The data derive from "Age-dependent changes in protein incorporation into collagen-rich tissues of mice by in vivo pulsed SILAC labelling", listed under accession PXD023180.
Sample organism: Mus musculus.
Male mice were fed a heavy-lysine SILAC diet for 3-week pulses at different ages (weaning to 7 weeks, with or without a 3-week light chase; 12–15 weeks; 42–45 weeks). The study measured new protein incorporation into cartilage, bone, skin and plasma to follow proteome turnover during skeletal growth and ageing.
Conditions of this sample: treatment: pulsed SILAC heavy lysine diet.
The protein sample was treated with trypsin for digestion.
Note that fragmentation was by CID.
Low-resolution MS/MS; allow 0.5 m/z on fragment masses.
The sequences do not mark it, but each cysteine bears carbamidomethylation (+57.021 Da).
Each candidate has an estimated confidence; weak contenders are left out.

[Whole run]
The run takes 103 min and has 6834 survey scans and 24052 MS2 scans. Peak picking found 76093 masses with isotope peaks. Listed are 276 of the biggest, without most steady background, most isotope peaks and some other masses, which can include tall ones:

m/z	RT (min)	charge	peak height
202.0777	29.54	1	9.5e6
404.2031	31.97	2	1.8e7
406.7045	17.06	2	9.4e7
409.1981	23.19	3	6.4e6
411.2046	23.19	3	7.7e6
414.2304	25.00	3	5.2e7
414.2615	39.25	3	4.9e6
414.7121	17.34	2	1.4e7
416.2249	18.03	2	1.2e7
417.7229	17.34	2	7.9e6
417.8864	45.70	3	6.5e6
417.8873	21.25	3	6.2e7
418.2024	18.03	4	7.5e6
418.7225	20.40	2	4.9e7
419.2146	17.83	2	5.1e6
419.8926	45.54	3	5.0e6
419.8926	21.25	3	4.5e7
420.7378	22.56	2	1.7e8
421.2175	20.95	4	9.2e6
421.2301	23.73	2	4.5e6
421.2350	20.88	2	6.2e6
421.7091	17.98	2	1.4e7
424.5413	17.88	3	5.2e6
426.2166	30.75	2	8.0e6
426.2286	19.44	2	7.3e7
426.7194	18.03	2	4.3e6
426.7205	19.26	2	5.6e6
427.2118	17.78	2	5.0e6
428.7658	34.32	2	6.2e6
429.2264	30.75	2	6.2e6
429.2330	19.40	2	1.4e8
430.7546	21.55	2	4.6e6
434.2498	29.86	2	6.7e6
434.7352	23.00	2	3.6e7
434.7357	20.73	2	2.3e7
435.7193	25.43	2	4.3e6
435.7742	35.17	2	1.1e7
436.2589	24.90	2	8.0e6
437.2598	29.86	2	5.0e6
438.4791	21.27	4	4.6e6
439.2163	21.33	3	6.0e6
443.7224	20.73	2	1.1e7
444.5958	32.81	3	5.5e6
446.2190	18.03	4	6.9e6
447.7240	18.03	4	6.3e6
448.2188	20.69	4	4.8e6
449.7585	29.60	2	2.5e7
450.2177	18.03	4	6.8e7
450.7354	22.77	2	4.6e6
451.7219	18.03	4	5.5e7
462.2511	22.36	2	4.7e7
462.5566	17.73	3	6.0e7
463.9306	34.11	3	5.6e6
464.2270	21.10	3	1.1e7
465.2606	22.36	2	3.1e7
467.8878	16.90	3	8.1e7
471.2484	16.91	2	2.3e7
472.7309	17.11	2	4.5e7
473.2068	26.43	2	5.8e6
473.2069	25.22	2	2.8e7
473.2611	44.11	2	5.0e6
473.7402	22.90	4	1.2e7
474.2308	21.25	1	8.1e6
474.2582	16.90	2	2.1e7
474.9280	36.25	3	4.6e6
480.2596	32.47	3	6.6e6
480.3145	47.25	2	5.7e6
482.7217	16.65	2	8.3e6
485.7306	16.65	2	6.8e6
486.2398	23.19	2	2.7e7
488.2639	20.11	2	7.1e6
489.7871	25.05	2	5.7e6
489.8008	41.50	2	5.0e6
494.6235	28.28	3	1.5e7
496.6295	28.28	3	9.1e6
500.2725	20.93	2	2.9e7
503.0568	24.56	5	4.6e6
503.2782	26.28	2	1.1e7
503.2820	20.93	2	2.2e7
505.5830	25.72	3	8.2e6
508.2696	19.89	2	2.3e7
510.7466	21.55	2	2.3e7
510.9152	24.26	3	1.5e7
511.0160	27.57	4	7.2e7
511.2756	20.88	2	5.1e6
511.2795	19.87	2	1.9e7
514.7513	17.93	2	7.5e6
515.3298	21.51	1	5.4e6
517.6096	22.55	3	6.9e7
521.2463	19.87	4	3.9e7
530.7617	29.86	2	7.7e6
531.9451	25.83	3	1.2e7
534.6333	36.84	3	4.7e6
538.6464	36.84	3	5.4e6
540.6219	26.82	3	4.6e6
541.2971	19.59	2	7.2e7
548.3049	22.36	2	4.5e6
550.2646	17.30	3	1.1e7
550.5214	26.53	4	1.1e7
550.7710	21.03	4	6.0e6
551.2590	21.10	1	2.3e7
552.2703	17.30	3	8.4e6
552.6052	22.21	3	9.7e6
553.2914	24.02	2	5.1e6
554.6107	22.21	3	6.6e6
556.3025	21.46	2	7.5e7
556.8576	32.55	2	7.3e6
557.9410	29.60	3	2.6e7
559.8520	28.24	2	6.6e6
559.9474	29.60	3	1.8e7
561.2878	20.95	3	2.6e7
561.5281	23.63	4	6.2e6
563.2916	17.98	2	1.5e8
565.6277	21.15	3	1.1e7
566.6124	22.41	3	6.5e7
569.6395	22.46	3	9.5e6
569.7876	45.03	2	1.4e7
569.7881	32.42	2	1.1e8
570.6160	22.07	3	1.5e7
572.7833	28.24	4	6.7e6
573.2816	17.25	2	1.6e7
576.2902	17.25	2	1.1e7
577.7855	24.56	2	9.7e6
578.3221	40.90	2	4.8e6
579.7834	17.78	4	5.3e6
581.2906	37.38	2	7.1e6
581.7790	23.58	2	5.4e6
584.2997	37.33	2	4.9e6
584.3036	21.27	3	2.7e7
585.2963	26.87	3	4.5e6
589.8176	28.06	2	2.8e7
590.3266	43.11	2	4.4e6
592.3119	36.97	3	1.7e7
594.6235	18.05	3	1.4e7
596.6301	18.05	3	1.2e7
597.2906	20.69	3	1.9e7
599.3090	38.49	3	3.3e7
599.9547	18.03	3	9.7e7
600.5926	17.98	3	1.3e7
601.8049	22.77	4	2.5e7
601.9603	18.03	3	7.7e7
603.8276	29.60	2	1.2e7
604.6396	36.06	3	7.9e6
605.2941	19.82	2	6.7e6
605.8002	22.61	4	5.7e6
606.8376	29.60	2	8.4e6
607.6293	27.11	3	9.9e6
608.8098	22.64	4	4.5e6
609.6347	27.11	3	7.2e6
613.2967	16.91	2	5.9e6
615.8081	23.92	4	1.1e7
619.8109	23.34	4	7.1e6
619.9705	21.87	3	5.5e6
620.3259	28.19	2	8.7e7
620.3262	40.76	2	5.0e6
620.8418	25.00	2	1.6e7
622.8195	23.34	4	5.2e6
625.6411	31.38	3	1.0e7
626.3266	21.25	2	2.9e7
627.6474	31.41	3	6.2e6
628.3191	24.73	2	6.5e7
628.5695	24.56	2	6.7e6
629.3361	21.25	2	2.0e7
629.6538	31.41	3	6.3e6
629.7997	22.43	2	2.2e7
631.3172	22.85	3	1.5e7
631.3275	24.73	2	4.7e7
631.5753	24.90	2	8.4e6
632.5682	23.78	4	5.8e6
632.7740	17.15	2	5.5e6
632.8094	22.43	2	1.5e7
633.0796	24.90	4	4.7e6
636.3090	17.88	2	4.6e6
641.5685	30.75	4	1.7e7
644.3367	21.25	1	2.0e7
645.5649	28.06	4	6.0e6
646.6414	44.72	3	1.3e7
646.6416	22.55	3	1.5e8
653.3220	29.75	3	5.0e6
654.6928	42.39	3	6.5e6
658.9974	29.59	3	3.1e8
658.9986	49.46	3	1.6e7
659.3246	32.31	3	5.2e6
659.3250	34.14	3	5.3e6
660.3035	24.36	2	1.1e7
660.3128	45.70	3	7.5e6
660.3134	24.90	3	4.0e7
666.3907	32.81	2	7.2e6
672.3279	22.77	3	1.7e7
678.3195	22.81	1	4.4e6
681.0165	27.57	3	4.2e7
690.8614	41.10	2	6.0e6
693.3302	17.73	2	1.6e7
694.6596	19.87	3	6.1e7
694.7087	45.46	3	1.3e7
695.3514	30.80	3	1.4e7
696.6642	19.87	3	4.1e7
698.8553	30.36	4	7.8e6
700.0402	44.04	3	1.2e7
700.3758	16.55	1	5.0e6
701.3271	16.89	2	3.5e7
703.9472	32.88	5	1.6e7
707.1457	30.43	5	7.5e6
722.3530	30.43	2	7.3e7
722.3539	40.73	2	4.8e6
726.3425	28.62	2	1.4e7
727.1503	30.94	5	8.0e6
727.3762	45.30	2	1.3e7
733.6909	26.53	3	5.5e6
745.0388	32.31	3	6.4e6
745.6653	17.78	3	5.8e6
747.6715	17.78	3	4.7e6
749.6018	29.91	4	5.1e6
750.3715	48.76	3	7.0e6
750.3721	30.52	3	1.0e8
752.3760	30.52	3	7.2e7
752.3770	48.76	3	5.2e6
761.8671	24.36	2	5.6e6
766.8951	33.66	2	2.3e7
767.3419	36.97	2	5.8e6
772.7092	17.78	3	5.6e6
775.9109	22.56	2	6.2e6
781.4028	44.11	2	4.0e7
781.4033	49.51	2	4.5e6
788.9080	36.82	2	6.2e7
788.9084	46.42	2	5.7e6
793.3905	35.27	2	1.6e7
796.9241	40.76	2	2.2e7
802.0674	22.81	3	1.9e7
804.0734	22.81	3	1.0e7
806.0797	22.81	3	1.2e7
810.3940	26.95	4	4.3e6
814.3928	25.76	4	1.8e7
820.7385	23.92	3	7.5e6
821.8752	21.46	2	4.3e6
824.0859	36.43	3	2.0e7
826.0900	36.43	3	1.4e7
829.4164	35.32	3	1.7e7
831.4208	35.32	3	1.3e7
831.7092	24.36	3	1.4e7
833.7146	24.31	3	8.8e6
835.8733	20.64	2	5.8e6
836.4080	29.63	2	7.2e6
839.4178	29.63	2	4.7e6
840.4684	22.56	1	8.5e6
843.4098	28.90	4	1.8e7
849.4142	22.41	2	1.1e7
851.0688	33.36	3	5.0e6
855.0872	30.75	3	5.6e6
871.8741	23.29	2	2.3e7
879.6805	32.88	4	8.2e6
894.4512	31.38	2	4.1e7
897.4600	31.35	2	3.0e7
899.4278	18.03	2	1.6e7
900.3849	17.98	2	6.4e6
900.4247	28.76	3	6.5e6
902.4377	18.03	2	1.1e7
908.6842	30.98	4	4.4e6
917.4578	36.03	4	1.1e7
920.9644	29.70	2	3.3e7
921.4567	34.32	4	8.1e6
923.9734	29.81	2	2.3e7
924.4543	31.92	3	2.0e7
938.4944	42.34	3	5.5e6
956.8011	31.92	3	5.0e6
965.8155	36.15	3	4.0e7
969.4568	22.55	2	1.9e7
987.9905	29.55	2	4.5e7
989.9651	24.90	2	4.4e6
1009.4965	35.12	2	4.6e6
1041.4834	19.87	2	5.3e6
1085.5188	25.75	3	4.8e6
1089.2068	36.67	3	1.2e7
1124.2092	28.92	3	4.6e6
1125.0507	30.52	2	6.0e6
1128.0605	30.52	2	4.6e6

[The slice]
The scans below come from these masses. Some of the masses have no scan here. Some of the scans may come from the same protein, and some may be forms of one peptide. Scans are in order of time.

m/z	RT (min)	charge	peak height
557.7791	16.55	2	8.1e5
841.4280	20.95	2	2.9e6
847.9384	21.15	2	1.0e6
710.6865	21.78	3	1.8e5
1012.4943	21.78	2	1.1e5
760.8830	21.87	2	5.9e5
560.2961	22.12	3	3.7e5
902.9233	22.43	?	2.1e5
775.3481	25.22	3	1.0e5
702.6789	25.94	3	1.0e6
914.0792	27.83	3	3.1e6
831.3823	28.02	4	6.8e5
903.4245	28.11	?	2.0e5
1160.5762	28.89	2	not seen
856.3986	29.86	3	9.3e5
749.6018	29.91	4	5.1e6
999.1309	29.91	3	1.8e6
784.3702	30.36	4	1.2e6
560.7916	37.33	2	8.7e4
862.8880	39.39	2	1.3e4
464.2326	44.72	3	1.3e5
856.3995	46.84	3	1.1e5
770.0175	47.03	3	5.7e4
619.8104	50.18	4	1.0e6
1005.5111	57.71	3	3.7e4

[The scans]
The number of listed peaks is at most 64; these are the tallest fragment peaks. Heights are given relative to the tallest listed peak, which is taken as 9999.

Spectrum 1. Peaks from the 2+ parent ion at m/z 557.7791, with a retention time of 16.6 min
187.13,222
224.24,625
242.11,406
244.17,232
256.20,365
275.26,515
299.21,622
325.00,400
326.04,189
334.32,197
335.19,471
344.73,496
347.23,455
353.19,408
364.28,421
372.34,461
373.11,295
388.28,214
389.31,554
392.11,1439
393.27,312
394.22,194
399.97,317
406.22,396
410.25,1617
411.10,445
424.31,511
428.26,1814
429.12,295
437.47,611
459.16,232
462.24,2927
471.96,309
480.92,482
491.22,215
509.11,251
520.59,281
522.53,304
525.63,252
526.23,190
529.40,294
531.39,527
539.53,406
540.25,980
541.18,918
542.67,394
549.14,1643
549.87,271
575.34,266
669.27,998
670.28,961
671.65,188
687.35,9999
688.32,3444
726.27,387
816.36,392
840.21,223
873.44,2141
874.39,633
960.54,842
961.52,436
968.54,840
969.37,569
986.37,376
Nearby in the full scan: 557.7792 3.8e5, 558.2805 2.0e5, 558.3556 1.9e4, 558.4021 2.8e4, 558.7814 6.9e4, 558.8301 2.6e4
Peak assignments: {"275.26": "y3+", "389.31": "y4+", "687.35": "y7+", "873.44": "y9+", "960.54": "y10+", "242.11": "b3+", "299.21": "b4+", "428.26": "b5+", "968.54": "b11+", "372.34": "y4-NH3+", "224.24": "b3-H2O+", "410.25": "b5-H2O+", "549.14": "prec-H2O++", "411.10": "b5-H2O+ 13C", "429.12": "b5+ 13C", "688.32": "y7+ 13C", "874.39": "y9+ 13C", "961.52": "y10+ 13C", "969.37": "b11+ 13C"}
Best match: GPSGEP(ox)GKNGAK - 0.75

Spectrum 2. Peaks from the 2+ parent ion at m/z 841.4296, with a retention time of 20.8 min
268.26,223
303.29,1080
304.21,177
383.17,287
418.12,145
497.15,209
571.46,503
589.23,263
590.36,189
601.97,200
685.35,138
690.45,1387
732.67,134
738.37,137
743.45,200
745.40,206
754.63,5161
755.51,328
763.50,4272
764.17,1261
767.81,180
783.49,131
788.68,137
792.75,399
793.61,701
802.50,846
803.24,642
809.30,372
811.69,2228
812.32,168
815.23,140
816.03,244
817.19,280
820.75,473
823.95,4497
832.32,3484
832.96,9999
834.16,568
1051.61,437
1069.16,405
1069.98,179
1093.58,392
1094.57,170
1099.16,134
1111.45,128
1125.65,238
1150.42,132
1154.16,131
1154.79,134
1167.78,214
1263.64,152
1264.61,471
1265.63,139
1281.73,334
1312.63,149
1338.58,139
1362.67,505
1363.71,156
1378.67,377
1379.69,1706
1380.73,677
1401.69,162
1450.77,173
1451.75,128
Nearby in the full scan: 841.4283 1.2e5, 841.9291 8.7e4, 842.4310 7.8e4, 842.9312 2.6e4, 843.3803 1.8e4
Peak assignments: {"303.29": "y3+", "589.23": "y6+", "745.40": "y7+", "497.15": "b5+", "809.30": "b9+", "1093.58": "b12+", "1264.61": "b14+", "1379.69": "b15+", "690.45": "b15++", "754.63": "b17++", "1281.73": "y14-NH3+", "1362.67": "b15-NH3+", "832.32": "prec-H2O++", "1094.57": "b12+ 13C", "1265.63": "b14+ 13C", "1363.71": "b15-NH3+ 13C", "1380.73": "b15+ 13C"}
Best match: GRP(ox)GLP(ox)GAAGARGNDGAR - 0.75

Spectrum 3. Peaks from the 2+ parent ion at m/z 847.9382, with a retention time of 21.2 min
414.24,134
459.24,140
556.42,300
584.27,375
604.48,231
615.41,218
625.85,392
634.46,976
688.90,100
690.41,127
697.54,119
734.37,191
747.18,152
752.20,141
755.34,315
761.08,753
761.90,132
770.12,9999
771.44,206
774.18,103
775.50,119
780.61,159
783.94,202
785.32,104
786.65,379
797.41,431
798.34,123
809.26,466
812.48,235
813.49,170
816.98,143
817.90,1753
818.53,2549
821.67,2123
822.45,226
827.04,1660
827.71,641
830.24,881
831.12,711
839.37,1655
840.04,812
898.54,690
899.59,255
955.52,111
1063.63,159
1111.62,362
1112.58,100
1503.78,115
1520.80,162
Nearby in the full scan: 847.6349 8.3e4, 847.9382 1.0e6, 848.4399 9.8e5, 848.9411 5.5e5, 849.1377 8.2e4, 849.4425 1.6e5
Peak assignments: {"615.41": "y7+", "898.54": "y10+", "1111.62": "y12+", "634.46": "y13++", "783.94": "y16++", "584.27": "b6+", "797.41": "b8+", "1520.80": "b17+", "761.08": "b17++", "798.34": "b8+ 13C", "899.59": "y10+ 13C", "1112.58": "y12+ 13C"}
Best match: GAP(ox)GERGRP(ox)GLP(ox)GAAGAR - 0.35

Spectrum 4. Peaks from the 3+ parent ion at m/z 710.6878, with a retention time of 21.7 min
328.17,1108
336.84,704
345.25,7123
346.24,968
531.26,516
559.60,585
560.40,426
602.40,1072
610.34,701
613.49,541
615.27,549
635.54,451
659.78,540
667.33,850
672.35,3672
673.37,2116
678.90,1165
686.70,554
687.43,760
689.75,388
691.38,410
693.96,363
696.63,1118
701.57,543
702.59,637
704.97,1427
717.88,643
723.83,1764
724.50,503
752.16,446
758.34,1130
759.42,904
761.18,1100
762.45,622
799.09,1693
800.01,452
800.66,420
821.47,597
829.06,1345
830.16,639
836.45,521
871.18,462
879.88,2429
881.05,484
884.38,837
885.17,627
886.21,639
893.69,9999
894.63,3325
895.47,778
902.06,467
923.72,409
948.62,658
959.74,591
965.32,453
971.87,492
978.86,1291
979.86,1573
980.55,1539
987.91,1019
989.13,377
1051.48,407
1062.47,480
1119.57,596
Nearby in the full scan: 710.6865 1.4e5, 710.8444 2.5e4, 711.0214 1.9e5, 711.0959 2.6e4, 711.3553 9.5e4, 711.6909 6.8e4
Peak assignments: {"345.25": "y3+", "531.26": "y5+", "602.40": "y6+", "701.57": "y7+", "758.34": "y8+", "761.18": "y17++", "610.34": "b6+", "667.33": "b7+", "724.50": "b8+", "1062.47": "b12+", "1119.57": "b13+", "800.66": "b18++", "829.06": "b19++", "893.69": "b20++", "978.86": "b22++", "328.17": "y3-NH3+", "704.97": "prec-H2O+++"}
Best match: GPP(ox)GERGGP(ox)GPAGPRGVAGEP(ox)GR - 0.30 or GP(ox)PGERGGP(ox)GPAGPRGVAGEP(ox)GR - 0.30 or GP(ox)P(ox)GERGGPGPAGPRGVAGEP(ox)GR - 0.10

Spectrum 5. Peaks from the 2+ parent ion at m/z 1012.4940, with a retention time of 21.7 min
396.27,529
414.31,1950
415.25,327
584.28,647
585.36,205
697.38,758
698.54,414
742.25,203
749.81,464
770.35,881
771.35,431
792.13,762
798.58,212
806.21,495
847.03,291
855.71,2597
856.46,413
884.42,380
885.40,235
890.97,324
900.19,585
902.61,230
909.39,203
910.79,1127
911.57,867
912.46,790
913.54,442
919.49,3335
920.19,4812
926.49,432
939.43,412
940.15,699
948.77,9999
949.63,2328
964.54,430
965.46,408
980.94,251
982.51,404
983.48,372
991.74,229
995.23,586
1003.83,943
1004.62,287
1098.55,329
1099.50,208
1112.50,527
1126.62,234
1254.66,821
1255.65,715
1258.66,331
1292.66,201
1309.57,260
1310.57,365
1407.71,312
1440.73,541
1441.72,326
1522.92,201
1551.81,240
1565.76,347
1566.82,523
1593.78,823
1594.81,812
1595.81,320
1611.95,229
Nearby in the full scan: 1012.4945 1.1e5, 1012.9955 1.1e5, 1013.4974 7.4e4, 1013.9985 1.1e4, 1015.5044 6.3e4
Peak assignments: {"414.31": "y4+", "697.38": "y7+", "1098.55": "y12+", "1254.66": "y13+", "919.49": "y19++", "770.35": "b8+", "926.49": "b9+", "983.48": "b10+", "1112.50": "b11+", "396.27": "y4-H2O+", "909.39": "b9-NH3+", "1309.57": "b14-H2O+", "1310.57": "b14-NH3+", "1593.78": "b17-NH3+", "742.25": "a8+", "1003.83": "prec-H2O++", "415.25": "y4+ 13C", "698.54": "y7+ 13C", "771.35": "b8+ 13C", "1099.50": "y12+ 13C", "1255.65": "y13+ 13C", "1594.81": "b17-NH3+ 13C"}
Best match: GEP(ox)GARGERGEAGSP(ox)GIP(ox)GPK - 0.70

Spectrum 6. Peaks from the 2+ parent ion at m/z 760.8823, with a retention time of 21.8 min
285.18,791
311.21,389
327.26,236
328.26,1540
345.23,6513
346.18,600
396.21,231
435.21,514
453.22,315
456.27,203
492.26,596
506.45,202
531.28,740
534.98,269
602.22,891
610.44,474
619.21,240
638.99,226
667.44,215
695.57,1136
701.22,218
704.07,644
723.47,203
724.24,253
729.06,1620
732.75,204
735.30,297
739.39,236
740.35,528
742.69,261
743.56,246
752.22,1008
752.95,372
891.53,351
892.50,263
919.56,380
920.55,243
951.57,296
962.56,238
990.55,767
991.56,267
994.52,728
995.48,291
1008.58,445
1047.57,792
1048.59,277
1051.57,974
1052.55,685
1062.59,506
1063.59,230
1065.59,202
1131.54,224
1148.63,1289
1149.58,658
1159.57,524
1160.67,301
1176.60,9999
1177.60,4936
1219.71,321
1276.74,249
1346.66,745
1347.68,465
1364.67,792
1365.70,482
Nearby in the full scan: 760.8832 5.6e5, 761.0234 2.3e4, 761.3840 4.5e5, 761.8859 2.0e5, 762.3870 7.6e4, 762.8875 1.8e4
Peak assignments: {"345.23": "y3+", "531.28": "y5+", "602.22": "y6+", "285.18": "b4+", "453.22": "b6+", "919.56": "b11+", "990.55": "b12+", "1047.57": "b13+", "1176.60": "b14+", "1346.66": "b16+", "327.26": "y3-H2O+", "328.26": "y3-NH3+", "456.27": "y4-H2O+", "740.35": "y8-H2O+", "994.52": "y10-NH3+", "1051.57": "y11-NH3+", "1219.71": "y13-NH3+", "1276.74": "y14-NH3+", "435.21": "b6-H2O+", "492.26": "b7-H2O+", "1159.57": "b14-NH3+", "891.53": "a11+", "962.56": "a12+", "1148.63": "a14+", "752.22": "prec-H2O++", "920.55": "b11+ 13C", "991.56": "b12+ 13C", "995.48": "y10-NH3+ 13C", "1048.59": "b13+ 13C", "1052.55": "y11-NH3+ 13C", "1160.67": "b14-NH3+ 13C", "1177.60": "b14+ 13C", "1347.68": "b16+ 13C"}
Best match: GGP(ox)GPAGPRGVAGEP(ox)GR - 0.70

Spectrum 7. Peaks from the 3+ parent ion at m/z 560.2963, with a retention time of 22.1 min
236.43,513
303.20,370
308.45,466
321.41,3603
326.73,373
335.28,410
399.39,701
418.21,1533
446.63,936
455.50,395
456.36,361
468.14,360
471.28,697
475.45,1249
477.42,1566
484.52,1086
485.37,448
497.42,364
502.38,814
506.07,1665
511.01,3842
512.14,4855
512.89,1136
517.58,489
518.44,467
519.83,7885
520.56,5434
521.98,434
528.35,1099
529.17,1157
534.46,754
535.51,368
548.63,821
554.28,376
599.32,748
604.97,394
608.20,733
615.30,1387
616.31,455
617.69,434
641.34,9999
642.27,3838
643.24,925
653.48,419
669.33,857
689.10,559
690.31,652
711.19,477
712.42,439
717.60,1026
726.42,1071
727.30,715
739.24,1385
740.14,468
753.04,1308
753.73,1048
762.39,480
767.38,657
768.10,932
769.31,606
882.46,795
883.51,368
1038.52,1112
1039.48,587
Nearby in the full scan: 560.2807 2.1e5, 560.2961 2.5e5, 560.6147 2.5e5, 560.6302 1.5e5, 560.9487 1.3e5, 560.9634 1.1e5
Peak assignments: {"303.20": "y3+", "502.38": "y6+", "599.32": "y7+", "882.46": "y10+", "1038.52": "y11+", "519.83": "y11++", "548.63": "y12++", "418.21": "y13+++", "641.34": "b7+", "321.41": "b7++", "484.52": "b10++", "653.48": "b14++", "689.10": "b15++", "717.60": "b16++", "753.04": "b17++", "446.63": "b9-H2O++", "475.45": "b10-H2O++", "642.27": "b7+ 13C", "883.51": "y10+ 13C", "1039.48": "y11+ 13C"}
Best match: GAP(ox)GERGRP(ox)GLPGAAGAR - 0.40 or GAP(ox)GERGRPGLP(ox)GAAGAR - 0.10

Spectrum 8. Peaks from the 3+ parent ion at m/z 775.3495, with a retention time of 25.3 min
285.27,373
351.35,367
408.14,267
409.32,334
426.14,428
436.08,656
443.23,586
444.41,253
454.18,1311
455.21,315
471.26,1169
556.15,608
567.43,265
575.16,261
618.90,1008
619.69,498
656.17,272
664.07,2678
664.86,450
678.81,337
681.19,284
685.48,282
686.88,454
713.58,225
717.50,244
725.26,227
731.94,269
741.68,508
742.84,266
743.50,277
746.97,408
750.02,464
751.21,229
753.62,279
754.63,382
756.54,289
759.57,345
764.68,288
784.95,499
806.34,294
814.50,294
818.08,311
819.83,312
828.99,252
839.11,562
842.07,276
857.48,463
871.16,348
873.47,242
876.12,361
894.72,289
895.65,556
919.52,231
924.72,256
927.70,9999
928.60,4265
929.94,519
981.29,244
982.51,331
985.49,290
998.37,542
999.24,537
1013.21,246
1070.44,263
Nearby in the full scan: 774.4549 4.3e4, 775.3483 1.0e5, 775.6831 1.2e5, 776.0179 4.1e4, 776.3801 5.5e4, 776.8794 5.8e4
Peak assignments: no assignments
Best match: not identified

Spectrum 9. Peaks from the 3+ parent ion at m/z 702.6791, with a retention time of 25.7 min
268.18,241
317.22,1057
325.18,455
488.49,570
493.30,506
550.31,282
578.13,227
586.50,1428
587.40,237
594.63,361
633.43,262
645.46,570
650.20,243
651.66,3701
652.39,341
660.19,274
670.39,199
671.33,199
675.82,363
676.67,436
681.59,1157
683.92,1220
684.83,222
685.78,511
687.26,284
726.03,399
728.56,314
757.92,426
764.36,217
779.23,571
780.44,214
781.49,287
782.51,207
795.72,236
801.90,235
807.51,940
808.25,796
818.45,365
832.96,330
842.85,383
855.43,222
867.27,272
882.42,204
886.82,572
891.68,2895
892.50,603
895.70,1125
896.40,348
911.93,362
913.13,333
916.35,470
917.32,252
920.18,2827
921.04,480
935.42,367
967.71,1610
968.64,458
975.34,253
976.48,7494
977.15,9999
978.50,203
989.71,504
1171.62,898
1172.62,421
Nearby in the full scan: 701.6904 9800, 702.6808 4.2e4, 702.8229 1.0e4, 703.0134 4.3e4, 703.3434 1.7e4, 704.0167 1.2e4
Peak assignments: {"317.22": "y3+", "687.26": "y7+", "1171.62": "y12+", "586.50": "y12++", "728.56": "y15++", "807.51": "y17++", "891.68": "y19++", "920.18": "y20++", "976.48": "y21++", "651.66": "y21+++", "683.92": "y22+++", "268.18": "b3+", "325.18": "b4+", "493.30": "b6+", "550.31": "b7+", "935.42": "b11+", "681.59": "b15++", "895.70": "b20++", "967.71": "y21-H2O++", "633.43": "b8-H2O+", "1172.62": "y12+ 13C"}
Best match: GPP(ox)GPAGTNGIP(ox)GTRGPSGEP(ox)GK - 0.75

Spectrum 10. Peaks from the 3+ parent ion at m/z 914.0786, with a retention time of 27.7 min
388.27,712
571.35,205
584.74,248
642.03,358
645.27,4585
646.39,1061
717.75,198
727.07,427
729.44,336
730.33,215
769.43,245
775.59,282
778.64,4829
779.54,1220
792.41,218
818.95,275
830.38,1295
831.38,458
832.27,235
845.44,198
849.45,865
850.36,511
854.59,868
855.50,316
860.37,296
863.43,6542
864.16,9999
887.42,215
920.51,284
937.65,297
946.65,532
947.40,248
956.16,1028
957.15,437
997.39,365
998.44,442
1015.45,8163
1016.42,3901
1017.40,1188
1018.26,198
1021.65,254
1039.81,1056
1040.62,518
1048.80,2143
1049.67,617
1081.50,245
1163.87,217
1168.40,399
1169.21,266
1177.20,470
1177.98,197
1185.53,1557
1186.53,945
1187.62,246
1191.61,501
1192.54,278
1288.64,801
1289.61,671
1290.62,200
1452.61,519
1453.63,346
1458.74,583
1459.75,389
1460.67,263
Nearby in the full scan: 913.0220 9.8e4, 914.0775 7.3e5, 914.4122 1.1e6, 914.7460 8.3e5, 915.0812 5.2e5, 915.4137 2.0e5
Peak assignments: {"388.27": "y4+", "645.27": "y7+", "792.41": "y8+", "849.45": "y9+", "920.51": "y10+", "1021.65": "y11+", "1191.61": "y13+", "1288.64": "y14+", "1458.74": "y16+", "778.64": "y17++", "863.43": "y19++", "956.16": "y21++", "571.35": "b6+", "830.38": "b9+", "887.42": "b10+", "1015.45": "b11+", "1185.53": "b13+", "1452.61": "b16+", "727.07": "b16++", "860.37": "b19++", "946.65": "b21++", "1177.20": "b26++", "854.59": "y19-H2O++", "997.39": "b11-H2O+", "998.44": "b11-NH3+", "1039.81": "b23-H2O++ or b23-NH3++", "1048.80": "b23++ or y23-NH3++", "646.39": "y7+ 13C", "850.36": "y9+ 13C", "1016.42": "b11+ 13C", "1186.53": "b13+ 13C", "1192.54": "y13+ 13C", "1289.61": "y14+ 13C", "1453.63": "b16+ 13C", "1459.75": "y16+ 13C"}
Best match: GNDGARGSDGQP(ox)GPP(ox)GPP(ox)GTAGFP(ox)GSP(ox)GAK - 0.70

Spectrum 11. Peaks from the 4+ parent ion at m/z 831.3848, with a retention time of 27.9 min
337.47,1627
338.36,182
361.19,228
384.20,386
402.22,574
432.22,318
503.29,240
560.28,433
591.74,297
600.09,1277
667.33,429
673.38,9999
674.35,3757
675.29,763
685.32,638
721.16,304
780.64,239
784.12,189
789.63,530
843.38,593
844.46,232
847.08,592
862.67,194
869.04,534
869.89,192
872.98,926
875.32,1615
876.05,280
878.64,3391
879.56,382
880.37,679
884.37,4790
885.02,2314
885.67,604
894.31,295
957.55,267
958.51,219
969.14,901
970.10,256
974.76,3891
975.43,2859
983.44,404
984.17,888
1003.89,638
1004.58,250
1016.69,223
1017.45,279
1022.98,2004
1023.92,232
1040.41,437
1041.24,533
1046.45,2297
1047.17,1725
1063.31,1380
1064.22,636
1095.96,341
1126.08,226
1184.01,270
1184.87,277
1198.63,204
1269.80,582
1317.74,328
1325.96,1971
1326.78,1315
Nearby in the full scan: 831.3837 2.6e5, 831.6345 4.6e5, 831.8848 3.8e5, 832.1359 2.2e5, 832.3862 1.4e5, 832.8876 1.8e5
Peak assignments: {"361.19": "y3+", "432.22": "y4+", "503.29": "y5+", "560.28": "y6+", "673.38": "y7+", "337.47": "y7++", "843.38": "y9+", "957.55": "y10+", "1198.63": "y13+", "600.09": "y13++", "878.64": "y19++", "974.76": "y31+++", "1046.45": "y34+++", "402.22": "b5+", "685.32": "b8+", "1063.31": "b23++", "1325.96": "b29++", "884.37": "b29+++", "384.20": "b5-H2O+", "667.33": "b8-H2O+", "674.35": "y7+ 13C", "844.46": "y9+ 13C"}
Best match: GEAGSP(ox)GIP(ox)GPKGEDGKDGSP(ox)GEP(ox)GANGLP(ox)GAAGER - 0.35

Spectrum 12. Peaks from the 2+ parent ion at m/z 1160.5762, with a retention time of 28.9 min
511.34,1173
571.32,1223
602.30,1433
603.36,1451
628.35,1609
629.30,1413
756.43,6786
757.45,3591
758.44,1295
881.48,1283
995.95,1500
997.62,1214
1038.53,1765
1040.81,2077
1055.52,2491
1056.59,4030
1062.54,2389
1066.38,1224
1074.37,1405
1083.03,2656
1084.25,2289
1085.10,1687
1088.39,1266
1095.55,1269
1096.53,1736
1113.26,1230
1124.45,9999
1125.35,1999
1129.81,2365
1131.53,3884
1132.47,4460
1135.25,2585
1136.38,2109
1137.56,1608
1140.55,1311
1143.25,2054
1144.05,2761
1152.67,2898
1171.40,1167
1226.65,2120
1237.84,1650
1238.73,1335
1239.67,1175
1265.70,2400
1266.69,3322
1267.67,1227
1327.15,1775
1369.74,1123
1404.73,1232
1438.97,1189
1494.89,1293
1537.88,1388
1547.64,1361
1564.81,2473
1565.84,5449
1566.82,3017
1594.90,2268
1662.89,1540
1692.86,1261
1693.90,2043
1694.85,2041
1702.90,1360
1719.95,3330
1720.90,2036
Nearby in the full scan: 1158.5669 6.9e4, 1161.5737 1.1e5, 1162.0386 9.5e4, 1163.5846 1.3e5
Peak assignments: {"571.32": "y5+", "628.35": "y6+", "1055.52": "y10+", "1132.47": "y23++", "602.30": "b6+", "1095.55": "b12+", "1152.67": "b13+", "1265.70": "b14+", "1692.86": "b18+", "1038.53": "y10-NH3+", "756.43": "y7+ or b8+", "1564.81": "y16+ or b17+"}
Best match: GPSGFRGPAGPNGIP(ox)GEKGPP(ox)GER - 0.35

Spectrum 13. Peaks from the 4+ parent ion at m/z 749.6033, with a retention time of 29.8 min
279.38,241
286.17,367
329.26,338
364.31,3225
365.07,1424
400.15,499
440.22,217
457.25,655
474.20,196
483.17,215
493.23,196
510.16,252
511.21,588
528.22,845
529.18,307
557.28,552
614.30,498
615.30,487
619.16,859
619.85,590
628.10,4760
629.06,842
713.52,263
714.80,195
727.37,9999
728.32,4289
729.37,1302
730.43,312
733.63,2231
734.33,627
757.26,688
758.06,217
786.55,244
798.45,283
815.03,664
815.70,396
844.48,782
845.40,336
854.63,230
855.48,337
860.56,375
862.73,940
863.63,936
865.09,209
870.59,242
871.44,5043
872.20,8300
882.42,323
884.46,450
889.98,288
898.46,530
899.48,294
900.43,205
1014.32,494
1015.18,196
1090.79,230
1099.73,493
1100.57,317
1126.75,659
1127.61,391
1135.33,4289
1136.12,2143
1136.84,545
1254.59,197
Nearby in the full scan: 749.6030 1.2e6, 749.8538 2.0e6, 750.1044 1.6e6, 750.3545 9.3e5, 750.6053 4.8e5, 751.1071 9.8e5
Peak assignments: no assignments
Best match: unknown

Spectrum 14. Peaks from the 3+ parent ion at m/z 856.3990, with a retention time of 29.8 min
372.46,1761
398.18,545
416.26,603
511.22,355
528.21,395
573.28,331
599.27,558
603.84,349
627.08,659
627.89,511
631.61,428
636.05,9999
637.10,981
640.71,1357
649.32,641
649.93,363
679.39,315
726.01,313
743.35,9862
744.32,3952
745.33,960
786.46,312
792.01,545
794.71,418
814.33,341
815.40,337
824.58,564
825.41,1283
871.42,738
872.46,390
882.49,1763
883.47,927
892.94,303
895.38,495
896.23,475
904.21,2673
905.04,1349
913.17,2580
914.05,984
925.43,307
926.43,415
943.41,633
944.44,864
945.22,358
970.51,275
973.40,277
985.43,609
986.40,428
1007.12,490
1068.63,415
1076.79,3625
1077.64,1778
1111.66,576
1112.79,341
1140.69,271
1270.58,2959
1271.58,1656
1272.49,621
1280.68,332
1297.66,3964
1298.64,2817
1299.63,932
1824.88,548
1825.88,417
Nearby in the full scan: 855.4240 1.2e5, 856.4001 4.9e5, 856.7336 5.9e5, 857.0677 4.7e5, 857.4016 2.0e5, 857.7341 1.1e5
Peak assignments: {"573.28": "y5+", "743.35": "y7+", "372.46": "y7++", "814.33": "y8+", "871.42": "y9+", "985.43": "y10+", "1270.58": "y13+", "636.05": "y13++", "1076.79": "y22++", "1140.69": "y24++", "416.26": "b5+", "1297.66": "b14+", "649.32": "b14++", "792.01": "b17++", "1824.88": "b20+", "913.17": "b20++", "398.18": "b5-H2O+", "511.22": "b6-H2O+", "1280.68": "b14-NH3+", "904.21": "b20-H2O++", "640.71": "b14-H2O++ or b14-NH3++", "744.32": "y7+ 13C", "872.46": "y9+ 13C", "986.40": "y10+ 13C", "1271.58": "y13+ 13C", "1298.64": "b14+ 13C", "1825.88": "b20+ 13C"}
Best match: GETGAP(ox)GLKGENGLP(ox)GDNGAP(ox)GPM(ox)GPR - 0.20 or GETGAP(ox)GLKGENGLP(ox)GDNGAP(ox)GP(ox)MGPR - 0.10 or GETGAP(ox)GLKGENGLP(ox)GDNGAP(ox)GPMGP(ox)R - 0.10

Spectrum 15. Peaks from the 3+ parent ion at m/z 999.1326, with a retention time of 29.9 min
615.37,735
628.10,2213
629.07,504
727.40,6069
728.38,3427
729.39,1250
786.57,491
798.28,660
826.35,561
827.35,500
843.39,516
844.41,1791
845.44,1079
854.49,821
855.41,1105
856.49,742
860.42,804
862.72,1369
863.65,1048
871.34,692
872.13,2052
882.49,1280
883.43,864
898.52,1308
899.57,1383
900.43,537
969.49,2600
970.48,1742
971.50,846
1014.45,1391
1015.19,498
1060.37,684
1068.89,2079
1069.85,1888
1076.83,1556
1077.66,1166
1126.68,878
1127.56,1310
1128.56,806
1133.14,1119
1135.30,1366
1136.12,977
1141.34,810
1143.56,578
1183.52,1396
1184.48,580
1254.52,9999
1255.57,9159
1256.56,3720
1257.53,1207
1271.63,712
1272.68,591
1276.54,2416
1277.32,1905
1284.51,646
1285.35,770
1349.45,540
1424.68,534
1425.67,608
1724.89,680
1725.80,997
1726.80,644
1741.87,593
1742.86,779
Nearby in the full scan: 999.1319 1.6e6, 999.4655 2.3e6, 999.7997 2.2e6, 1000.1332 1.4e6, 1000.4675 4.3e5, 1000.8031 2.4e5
Peak assignments: no assignments
Best match: unknown

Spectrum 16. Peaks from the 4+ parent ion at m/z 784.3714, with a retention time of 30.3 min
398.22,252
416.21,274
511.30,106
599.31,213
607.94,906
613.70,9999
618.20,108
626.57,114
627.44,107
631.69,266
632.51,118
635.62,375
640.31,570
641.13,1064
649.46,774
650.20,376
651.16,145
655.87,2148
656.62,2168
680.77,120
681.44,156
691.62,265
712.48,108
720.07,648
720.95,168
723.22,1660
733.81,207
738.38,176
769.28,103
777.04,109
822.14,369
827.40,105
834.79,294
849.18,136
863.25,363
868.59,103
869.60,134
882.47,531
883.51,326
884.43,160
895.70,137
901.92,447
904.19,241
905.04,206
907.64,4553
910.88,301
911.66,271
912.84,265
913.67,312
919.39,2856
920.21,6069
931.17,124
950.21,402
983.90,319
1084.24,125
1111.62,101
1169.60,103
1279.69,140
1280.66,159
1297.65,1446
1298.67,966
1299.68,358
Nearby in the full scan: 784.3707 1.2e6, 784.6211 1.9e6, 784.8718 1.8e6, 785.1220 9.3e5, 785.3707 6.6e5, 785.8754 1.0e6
Peak assignments: {"599.31": "y12++", "655.87": "y13++", "691.62": "y14++", "720.07": "y15++", "919.39": "y19++", "613.70": "y19+++", "416.21": "b5+", "1297.65": "b14+", "649.46": "b14++", "398.22": "b5-H2O+", "1298.67": "b14+ 13C"}
Best match: GETGAP(ox)GLKGENGLP(ox)GDNGAP(ox)GPMGPRGAP(ox)GER - 0.45 or GETGAP(ox)GLKGENGLP(ox)GDNGAP(ox)GPM(ox)GPRGAPGER - 0.15 or GETGAP(ox)GLKGENGLP(ox)GDNGAP(ox)GP(ox)MGPRGAPGER - 0.05

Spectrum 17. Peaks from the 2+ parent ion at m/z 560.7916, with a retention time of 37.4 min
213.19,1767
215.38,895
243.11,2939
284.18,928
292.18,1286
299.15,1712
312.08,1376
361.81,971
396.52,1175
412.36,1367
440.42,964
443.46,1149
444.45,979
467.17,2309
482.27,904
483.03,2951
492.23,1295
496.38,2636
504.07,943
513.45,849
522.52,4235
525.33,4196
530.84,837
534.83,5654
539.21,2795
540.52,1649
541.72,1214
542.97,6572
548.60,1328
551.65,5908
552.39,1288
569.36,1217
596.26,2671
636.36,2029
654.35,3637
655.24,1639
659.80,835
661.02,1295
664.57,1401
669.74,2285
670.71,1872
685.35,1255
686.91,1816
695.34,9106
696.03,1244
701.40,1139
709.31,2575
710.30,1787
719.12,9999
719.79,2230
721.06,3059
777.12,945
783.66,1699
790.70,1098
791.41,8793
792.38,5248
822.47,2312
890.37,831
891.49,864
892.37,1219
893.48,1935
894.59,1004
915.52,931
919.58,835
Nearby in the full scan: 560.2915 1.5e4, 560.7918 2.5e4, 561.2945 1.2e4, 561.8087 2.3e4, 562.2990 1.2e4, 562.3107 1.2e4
Peak assignments: {"539.21": "y5+", "596.26": "y6+", "709.31": "y7+", "822.47": "y8+", "440.42": "y9++", "299.15": "b4+", "525.33": "b6+", "551.65": "prec-H2O++"}
Best match: GSPGP(ox)IGPP(ox)GPR - 0.35 or GSP(ox)GPIGPP(ox)GPR - 0.10

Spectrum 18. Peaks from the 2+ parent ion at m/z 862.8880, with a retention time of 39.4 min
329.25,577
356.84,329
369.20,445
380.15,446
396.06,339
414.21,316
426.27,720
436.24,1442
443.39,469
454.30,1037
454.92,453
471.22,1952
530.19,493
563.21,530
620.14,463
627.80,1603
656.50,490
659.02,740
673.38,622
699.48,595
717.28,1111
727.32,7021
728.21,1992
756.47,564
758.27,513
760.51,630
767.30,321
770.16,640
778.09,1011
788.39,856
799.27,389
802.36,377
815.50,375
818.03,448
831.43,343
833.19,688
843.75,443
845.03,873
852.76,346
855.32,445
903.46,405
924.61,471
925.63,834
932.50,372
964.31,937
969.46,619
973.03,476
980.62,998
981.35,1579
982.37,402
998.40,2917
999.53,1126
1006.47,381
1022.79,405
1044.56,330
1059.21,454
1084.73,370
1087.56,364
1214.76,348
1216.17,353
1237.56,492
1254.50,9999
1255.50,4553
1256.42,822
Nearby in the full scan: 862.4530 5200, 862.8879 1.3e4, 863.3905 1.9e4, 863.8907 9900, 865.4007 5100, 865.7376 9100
Peak assignments: {"329.25": "y3+", "727.32": "y7+", "855.32": "y9+", "969.46": "y10+", "1254.50": "y13+", "627.80": "y13++", "471.22": "b5+", "756.47": "b8+", "998.40": "b11+", "454.30": "b5-NH3+", "981.35": "b11-NH3+", "982.37": "b11-NH3+ 13C", "999.53": "b11+ 13C", "1255.50": "y13+ 13C"}
Best match: GENGLP(ox)GDNGAP(ox)GPMGPR - 0.30

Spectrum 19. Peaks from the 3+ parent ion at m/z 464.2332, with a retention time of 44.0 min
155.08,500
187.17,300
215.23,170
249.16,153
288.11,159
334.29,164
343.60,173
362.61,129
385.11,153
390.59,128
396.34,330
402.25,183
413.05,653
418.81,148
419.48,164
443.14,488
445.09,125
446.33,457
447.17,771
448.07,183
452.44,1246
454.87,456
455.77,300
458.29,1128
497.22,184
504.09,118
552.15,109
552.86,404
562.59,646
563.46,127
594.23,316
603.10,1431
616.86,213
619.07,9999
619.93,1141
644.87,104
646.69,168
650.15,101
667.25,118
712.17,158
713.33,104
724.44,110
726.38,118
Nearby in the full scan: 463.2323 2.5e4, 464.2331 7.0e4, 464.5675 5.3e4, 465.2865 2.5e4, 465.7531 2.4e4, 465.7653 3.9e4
Peak assignments: no assignments
Best match: unidentified

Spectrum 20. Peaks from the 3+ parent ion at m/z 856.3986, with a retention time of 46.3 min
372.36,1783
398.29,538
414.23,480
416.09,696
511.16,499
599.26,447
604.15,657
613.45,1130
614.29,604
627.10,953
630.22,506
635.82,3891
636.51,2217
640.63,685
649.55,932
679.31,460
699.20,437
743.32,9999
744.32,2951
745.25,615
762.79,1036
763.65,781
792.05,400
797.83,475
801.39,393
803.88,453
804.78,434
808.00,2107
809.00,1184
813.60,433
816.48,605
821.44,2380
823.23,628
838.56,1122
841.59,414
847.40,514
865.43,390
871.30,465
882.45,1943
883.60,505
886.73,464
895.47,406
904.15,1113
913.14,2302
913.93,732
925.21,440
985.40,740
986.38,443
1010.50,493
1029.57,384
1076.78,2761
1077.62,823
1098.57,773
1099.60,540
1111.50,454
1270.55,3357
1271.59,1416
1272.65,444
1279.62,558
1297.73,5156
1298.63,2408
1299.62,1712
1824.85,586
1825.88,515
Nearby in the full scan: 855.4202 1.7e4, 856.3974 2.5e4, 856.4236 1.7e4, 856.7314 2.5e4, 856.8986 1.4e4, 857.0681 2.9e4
Peak assignments: {"630.22": "y6+", "743.32": "y7+", "372.36": "y7++", "985.40": "y10+", "1270.55": "y13+", "635.82": "y13++", "1076.78": "y22++", "416.09": "b5+", "699.20": "b8+", "414.23": "b9++", "1297.73": "b14+", "649.55": "b14++", "792.05": "b17++", "1824.85": "b20+", "913.14": "b20++", "613.45": "y6-NH3+", "398.29": "b5-H2O+", "511.16": "b6-H2O+", "1279.62": "b14-H2O+", "904.15": "b20-H2O++", "627.10": "y13-H2O++ or y13-NH3++", "614.29": "y6-NH3+ 13C", "744.32": "y7+ 13C", "986.38": "y10+ 13C", "1271.59": "y13+ 13C", "1298.63": "b14+ 13C", "1825.88": "b20+ 13C"}
Best match: GETGAP(ox)GLKGENGLP(ox)GDNGAP(ox)GPM(ox)GPR - 0.20 or GETGAP(ox)GLKGENGLP(ox)GDNGAP(ox)GP(ox)MGPR - 0.10 or GETGAP(ox)GLKGENGLP(ox)GDNGAP(ox)GPMGP(ox)R - 0.10

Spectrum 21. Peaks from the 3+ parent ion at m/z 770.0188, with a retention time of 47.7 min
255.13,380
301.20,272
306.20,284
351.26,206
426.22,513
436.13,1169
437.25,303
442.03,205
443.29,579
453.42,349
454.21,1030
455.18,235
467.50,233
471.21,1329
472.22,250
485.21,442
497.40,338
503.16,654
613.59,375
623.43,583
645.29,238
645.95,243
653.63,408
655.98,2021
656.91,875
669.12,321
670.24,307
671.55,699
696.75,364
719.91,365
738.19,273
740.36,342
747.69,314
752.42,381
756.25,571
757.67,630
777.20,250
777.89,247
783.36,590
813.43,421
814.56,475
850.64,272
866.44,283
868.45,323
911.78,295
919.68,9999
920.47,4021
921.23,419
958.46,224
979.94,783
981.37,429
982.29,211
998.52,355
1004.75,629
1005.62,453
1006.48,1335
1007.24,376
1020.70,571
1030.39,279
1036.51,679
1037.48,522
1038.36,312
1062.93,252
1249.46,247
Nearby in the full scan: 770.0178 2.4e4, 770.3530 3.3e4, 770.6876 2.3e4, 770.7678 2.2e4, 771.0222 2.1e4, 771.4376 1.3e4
Peak assignments: {"655.98": "y13++", "719.91": "y15++", "919.68": "y19++", "301.20": "b3+", "471.21": "b5+", "756.25": "b8+", "436.13": "b9++", "998.52": "b11+", "740.36": "y7-H2O+", "454.21": "b5-NH3+", "981.37": "b11-NH3+", "455.18": "b5-NH3+ 13C", "472.22": "b5+ 13C", "982.29": "b11-NH3+ 13C"}
Best match: GENGLP(ox)GDNGAP(ox)GPMGPRGAP(ox)GER - 0.20 or GENGLP(ox)GDNGAPGPMGP(ox)RGAP(ox)GER - 0.10

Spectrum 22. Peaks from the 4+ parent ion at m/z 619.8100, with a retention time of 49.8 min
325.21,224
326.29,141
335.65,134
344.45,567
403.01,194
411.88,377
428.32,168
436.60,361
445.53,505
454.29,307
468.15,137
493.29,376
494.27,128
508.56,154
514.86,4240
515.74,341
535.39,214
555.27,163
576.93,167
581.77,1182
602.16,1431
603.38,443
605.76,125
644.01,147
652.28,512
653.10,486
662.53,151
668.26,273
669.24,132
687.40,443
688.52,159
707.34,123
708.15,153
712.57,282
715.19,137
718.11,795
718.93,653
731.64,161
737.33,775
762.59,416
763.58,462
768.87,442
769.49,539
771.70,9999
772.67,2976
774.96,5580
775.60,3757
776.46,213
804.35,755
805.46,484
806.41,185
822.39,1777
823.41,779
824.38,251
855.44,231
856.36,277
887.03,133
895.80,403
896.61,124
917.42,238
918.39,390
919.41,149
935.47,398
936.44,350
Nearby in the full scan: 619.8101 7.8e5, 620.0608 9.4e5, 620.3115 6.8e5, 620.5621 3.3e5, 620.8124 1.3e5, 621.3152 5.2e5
Peak assignments: {"687.40": "y7+", "771.70": "y16++", "514.86": "y16+++", "774.96": "y25+++", "325.21": "b4+", "493.29": "b6+", "822.39": "b10+", "935.47": "b11+", "855.44": "y9-H2O+", "804.35": "b10-H2O+", "917.42": "b11-H2O+", "918.39": "b11-NH3+", "494.27": "b6+ 13C", "688.52": "y7+ 13C", "805.46": "b10-H2O+ 13C", "823.41": "b10+ 13C", "919.41": "b11-NH3+ 13C"}
Best match: GPP(ox)GPAGTNGIP(ox)GTRGPSGEP(ox)GKNGAK - 0.35

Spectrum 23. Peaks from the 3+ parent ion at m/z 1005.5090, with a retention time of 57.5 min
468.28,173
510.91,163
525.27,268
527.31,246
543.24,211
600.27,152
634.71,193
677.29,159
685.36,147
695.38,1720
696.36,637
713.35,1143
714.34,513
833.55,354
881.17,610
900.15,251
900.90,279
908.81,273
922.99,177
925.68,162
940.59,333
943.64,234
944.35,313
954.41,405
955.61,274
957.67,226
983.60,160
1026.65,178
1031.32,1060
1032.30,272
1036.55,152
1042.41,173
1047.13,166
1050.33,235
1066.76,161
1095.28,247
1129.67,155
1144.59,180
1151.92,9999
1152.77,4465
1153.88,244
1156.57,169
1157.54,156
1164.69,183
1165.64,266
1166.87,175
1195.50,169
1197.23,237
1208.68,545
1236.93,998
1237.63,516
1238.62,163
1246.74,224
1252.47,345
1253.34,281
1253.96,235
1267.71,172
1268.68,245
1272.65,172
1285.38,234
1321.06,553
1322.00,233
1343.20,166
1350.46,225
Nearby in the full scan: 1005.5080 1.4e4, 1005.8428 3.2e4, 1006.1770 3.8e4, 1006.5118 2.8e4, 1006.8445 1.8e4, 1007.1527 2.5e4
Peak assignments: {"1031.32": "y22++", "1095.28": "y24++", "1151.92": "y25++", "1236.93": "y27++", "543.24": "b6+", "713.35": "b8+", "954.41": "b11+", "1237.63": "b14+", "1285.38": "b29++", "525.27": "b6-H2O+", "695.38": "b8-H2O+ or b16-H2O++", "714.34": "b8+ 13C", "955.61": "b11+ 13C", "1238.62": "b14+ 13C"}
Best match: GEMGPAGIP(ox)GAP(ox)GLIGARGPP(ox)GPAGTNGIP(ox)GTR - 0.15 or GEMGPAGIP(ox)GAP(ox)GLIGARGPP(ox)GP(ox)AGTNGIPGTR - 0.10 or GEMGPAGIP(ox)GAP(ox)GLIGARGPPGP(ox)AGTNGIP(ox)GTR - 0.05 or GEMGPAGIP(ox)GAP(ox)GLIGARGP(ox)P(ox)GPAGTNGIPGTR - 0.05

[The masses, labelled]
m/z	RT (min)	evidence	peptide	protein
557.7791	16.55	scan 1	GPSGEP(ox)GKNGAK (uncertain)	Col3a1, if the peptide is right
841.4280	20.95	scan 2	GRP(ox)GLP(ox)GAAGARGNDGAR (uncertain)	Col3a1, if the peptide is right
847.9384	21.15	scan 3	GAP(ox)GERGRP(ox)GLP(ox)GAAGAR (only a guess)	Col3a1, if the peptide is right
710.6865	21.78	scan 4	GPP(ox)GERGGP(ox)GPAGPRGVAGEP(ox)GR (only a guess)	Col3a1, if the peptide is right
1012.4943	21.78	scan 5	GEP(ox)GARGERGEAGSP(ox)GIP(ox)GPK (uncertain)	Col3a1, if the peptide is right
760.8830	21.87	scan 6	GGP(ox)GPAGPRGVAGEP(ox)GR (uncertain)	Col3a1, if the peptide is right
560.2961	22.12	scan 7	GAP(ox)GERGRP(ox)GLPGAAGAR (only a guess)	Col3a1, if the peptide is right
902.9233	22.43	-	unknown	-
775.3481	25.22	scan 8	unknown	-
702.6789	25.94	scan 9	GPP(ox)GPAGTNGIP(ox)GTRGPSGEP(ox)GK (uncertain)	Col3a1, if the peptide is right
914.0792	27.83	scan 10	GNDGARGSDGQP(ox)GPP(ox)GPP(ox)GTAGFP(ox)GSP(ox)GAK (uncertain)	Col3a1, if the peptide is right
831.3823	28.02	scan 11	GEAGSP(ox)GIP(ox)GPKGEDGKDGSP(ox)GEP(ox)GANGLP(ox)GAAGER (only a guess)	Col3a1, if the peptide is right
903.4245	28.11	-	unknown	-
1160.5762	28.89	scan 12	GPSGFRGPAGPNGIP(ox)GEKGPP(ox)GER (only a guess)	Col3a1, if the peptide is right
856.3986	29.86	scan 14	GETGAP(ox)GLKGENGLP(ox)GDNGAP(ox)GPM(ox)GPR (only a guess)	Col3a1, if the peptide is right
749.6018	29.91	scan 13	unknown	-
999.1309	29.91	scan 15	unknown	-
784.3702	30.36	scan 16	GETGAP(ox)GLKGENGLP(ox)GDNGAP(ox)GPMGPRGAP(ox)GER (only a guess)	Col3a1, if the peptide is right
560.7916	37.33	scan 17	GSPGP(ox)IGPP(ox)GPR (only a guess)	a variant or close relative of Col3a1, if the peptide is right
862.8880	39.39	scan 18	GENGLP(ox)GDNGAP(ox)GPMGPR (only a guess)	Col3a1, if the peptide is right
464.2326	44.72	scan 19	unknown	-
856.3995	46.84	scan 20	GETGAP(ox)GLKGENGLP(ox)GDNGAP(ox)GPM(ox)GPR (only a guess)	Col3a1, if the peptide is right
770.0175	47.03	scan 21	GENGLP(ox)GDNGAP(ox)GPMGPRGAP(ox)GER (only a guess)	Col3a1, if the peptide is right
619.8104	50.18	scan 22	GPP(ox)GPAGTNGIP(ox)GTRGPSGEP(ox)GKNGAK (only a guess)	Col3a1, if the peptide is right
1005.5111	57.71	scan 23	GEMGPAGIP(ox)GAP(ox)GLIGARGPP(ox)GPAGTNGIP(ox)GTR (only a guess)	Col3a1, if the peptide is right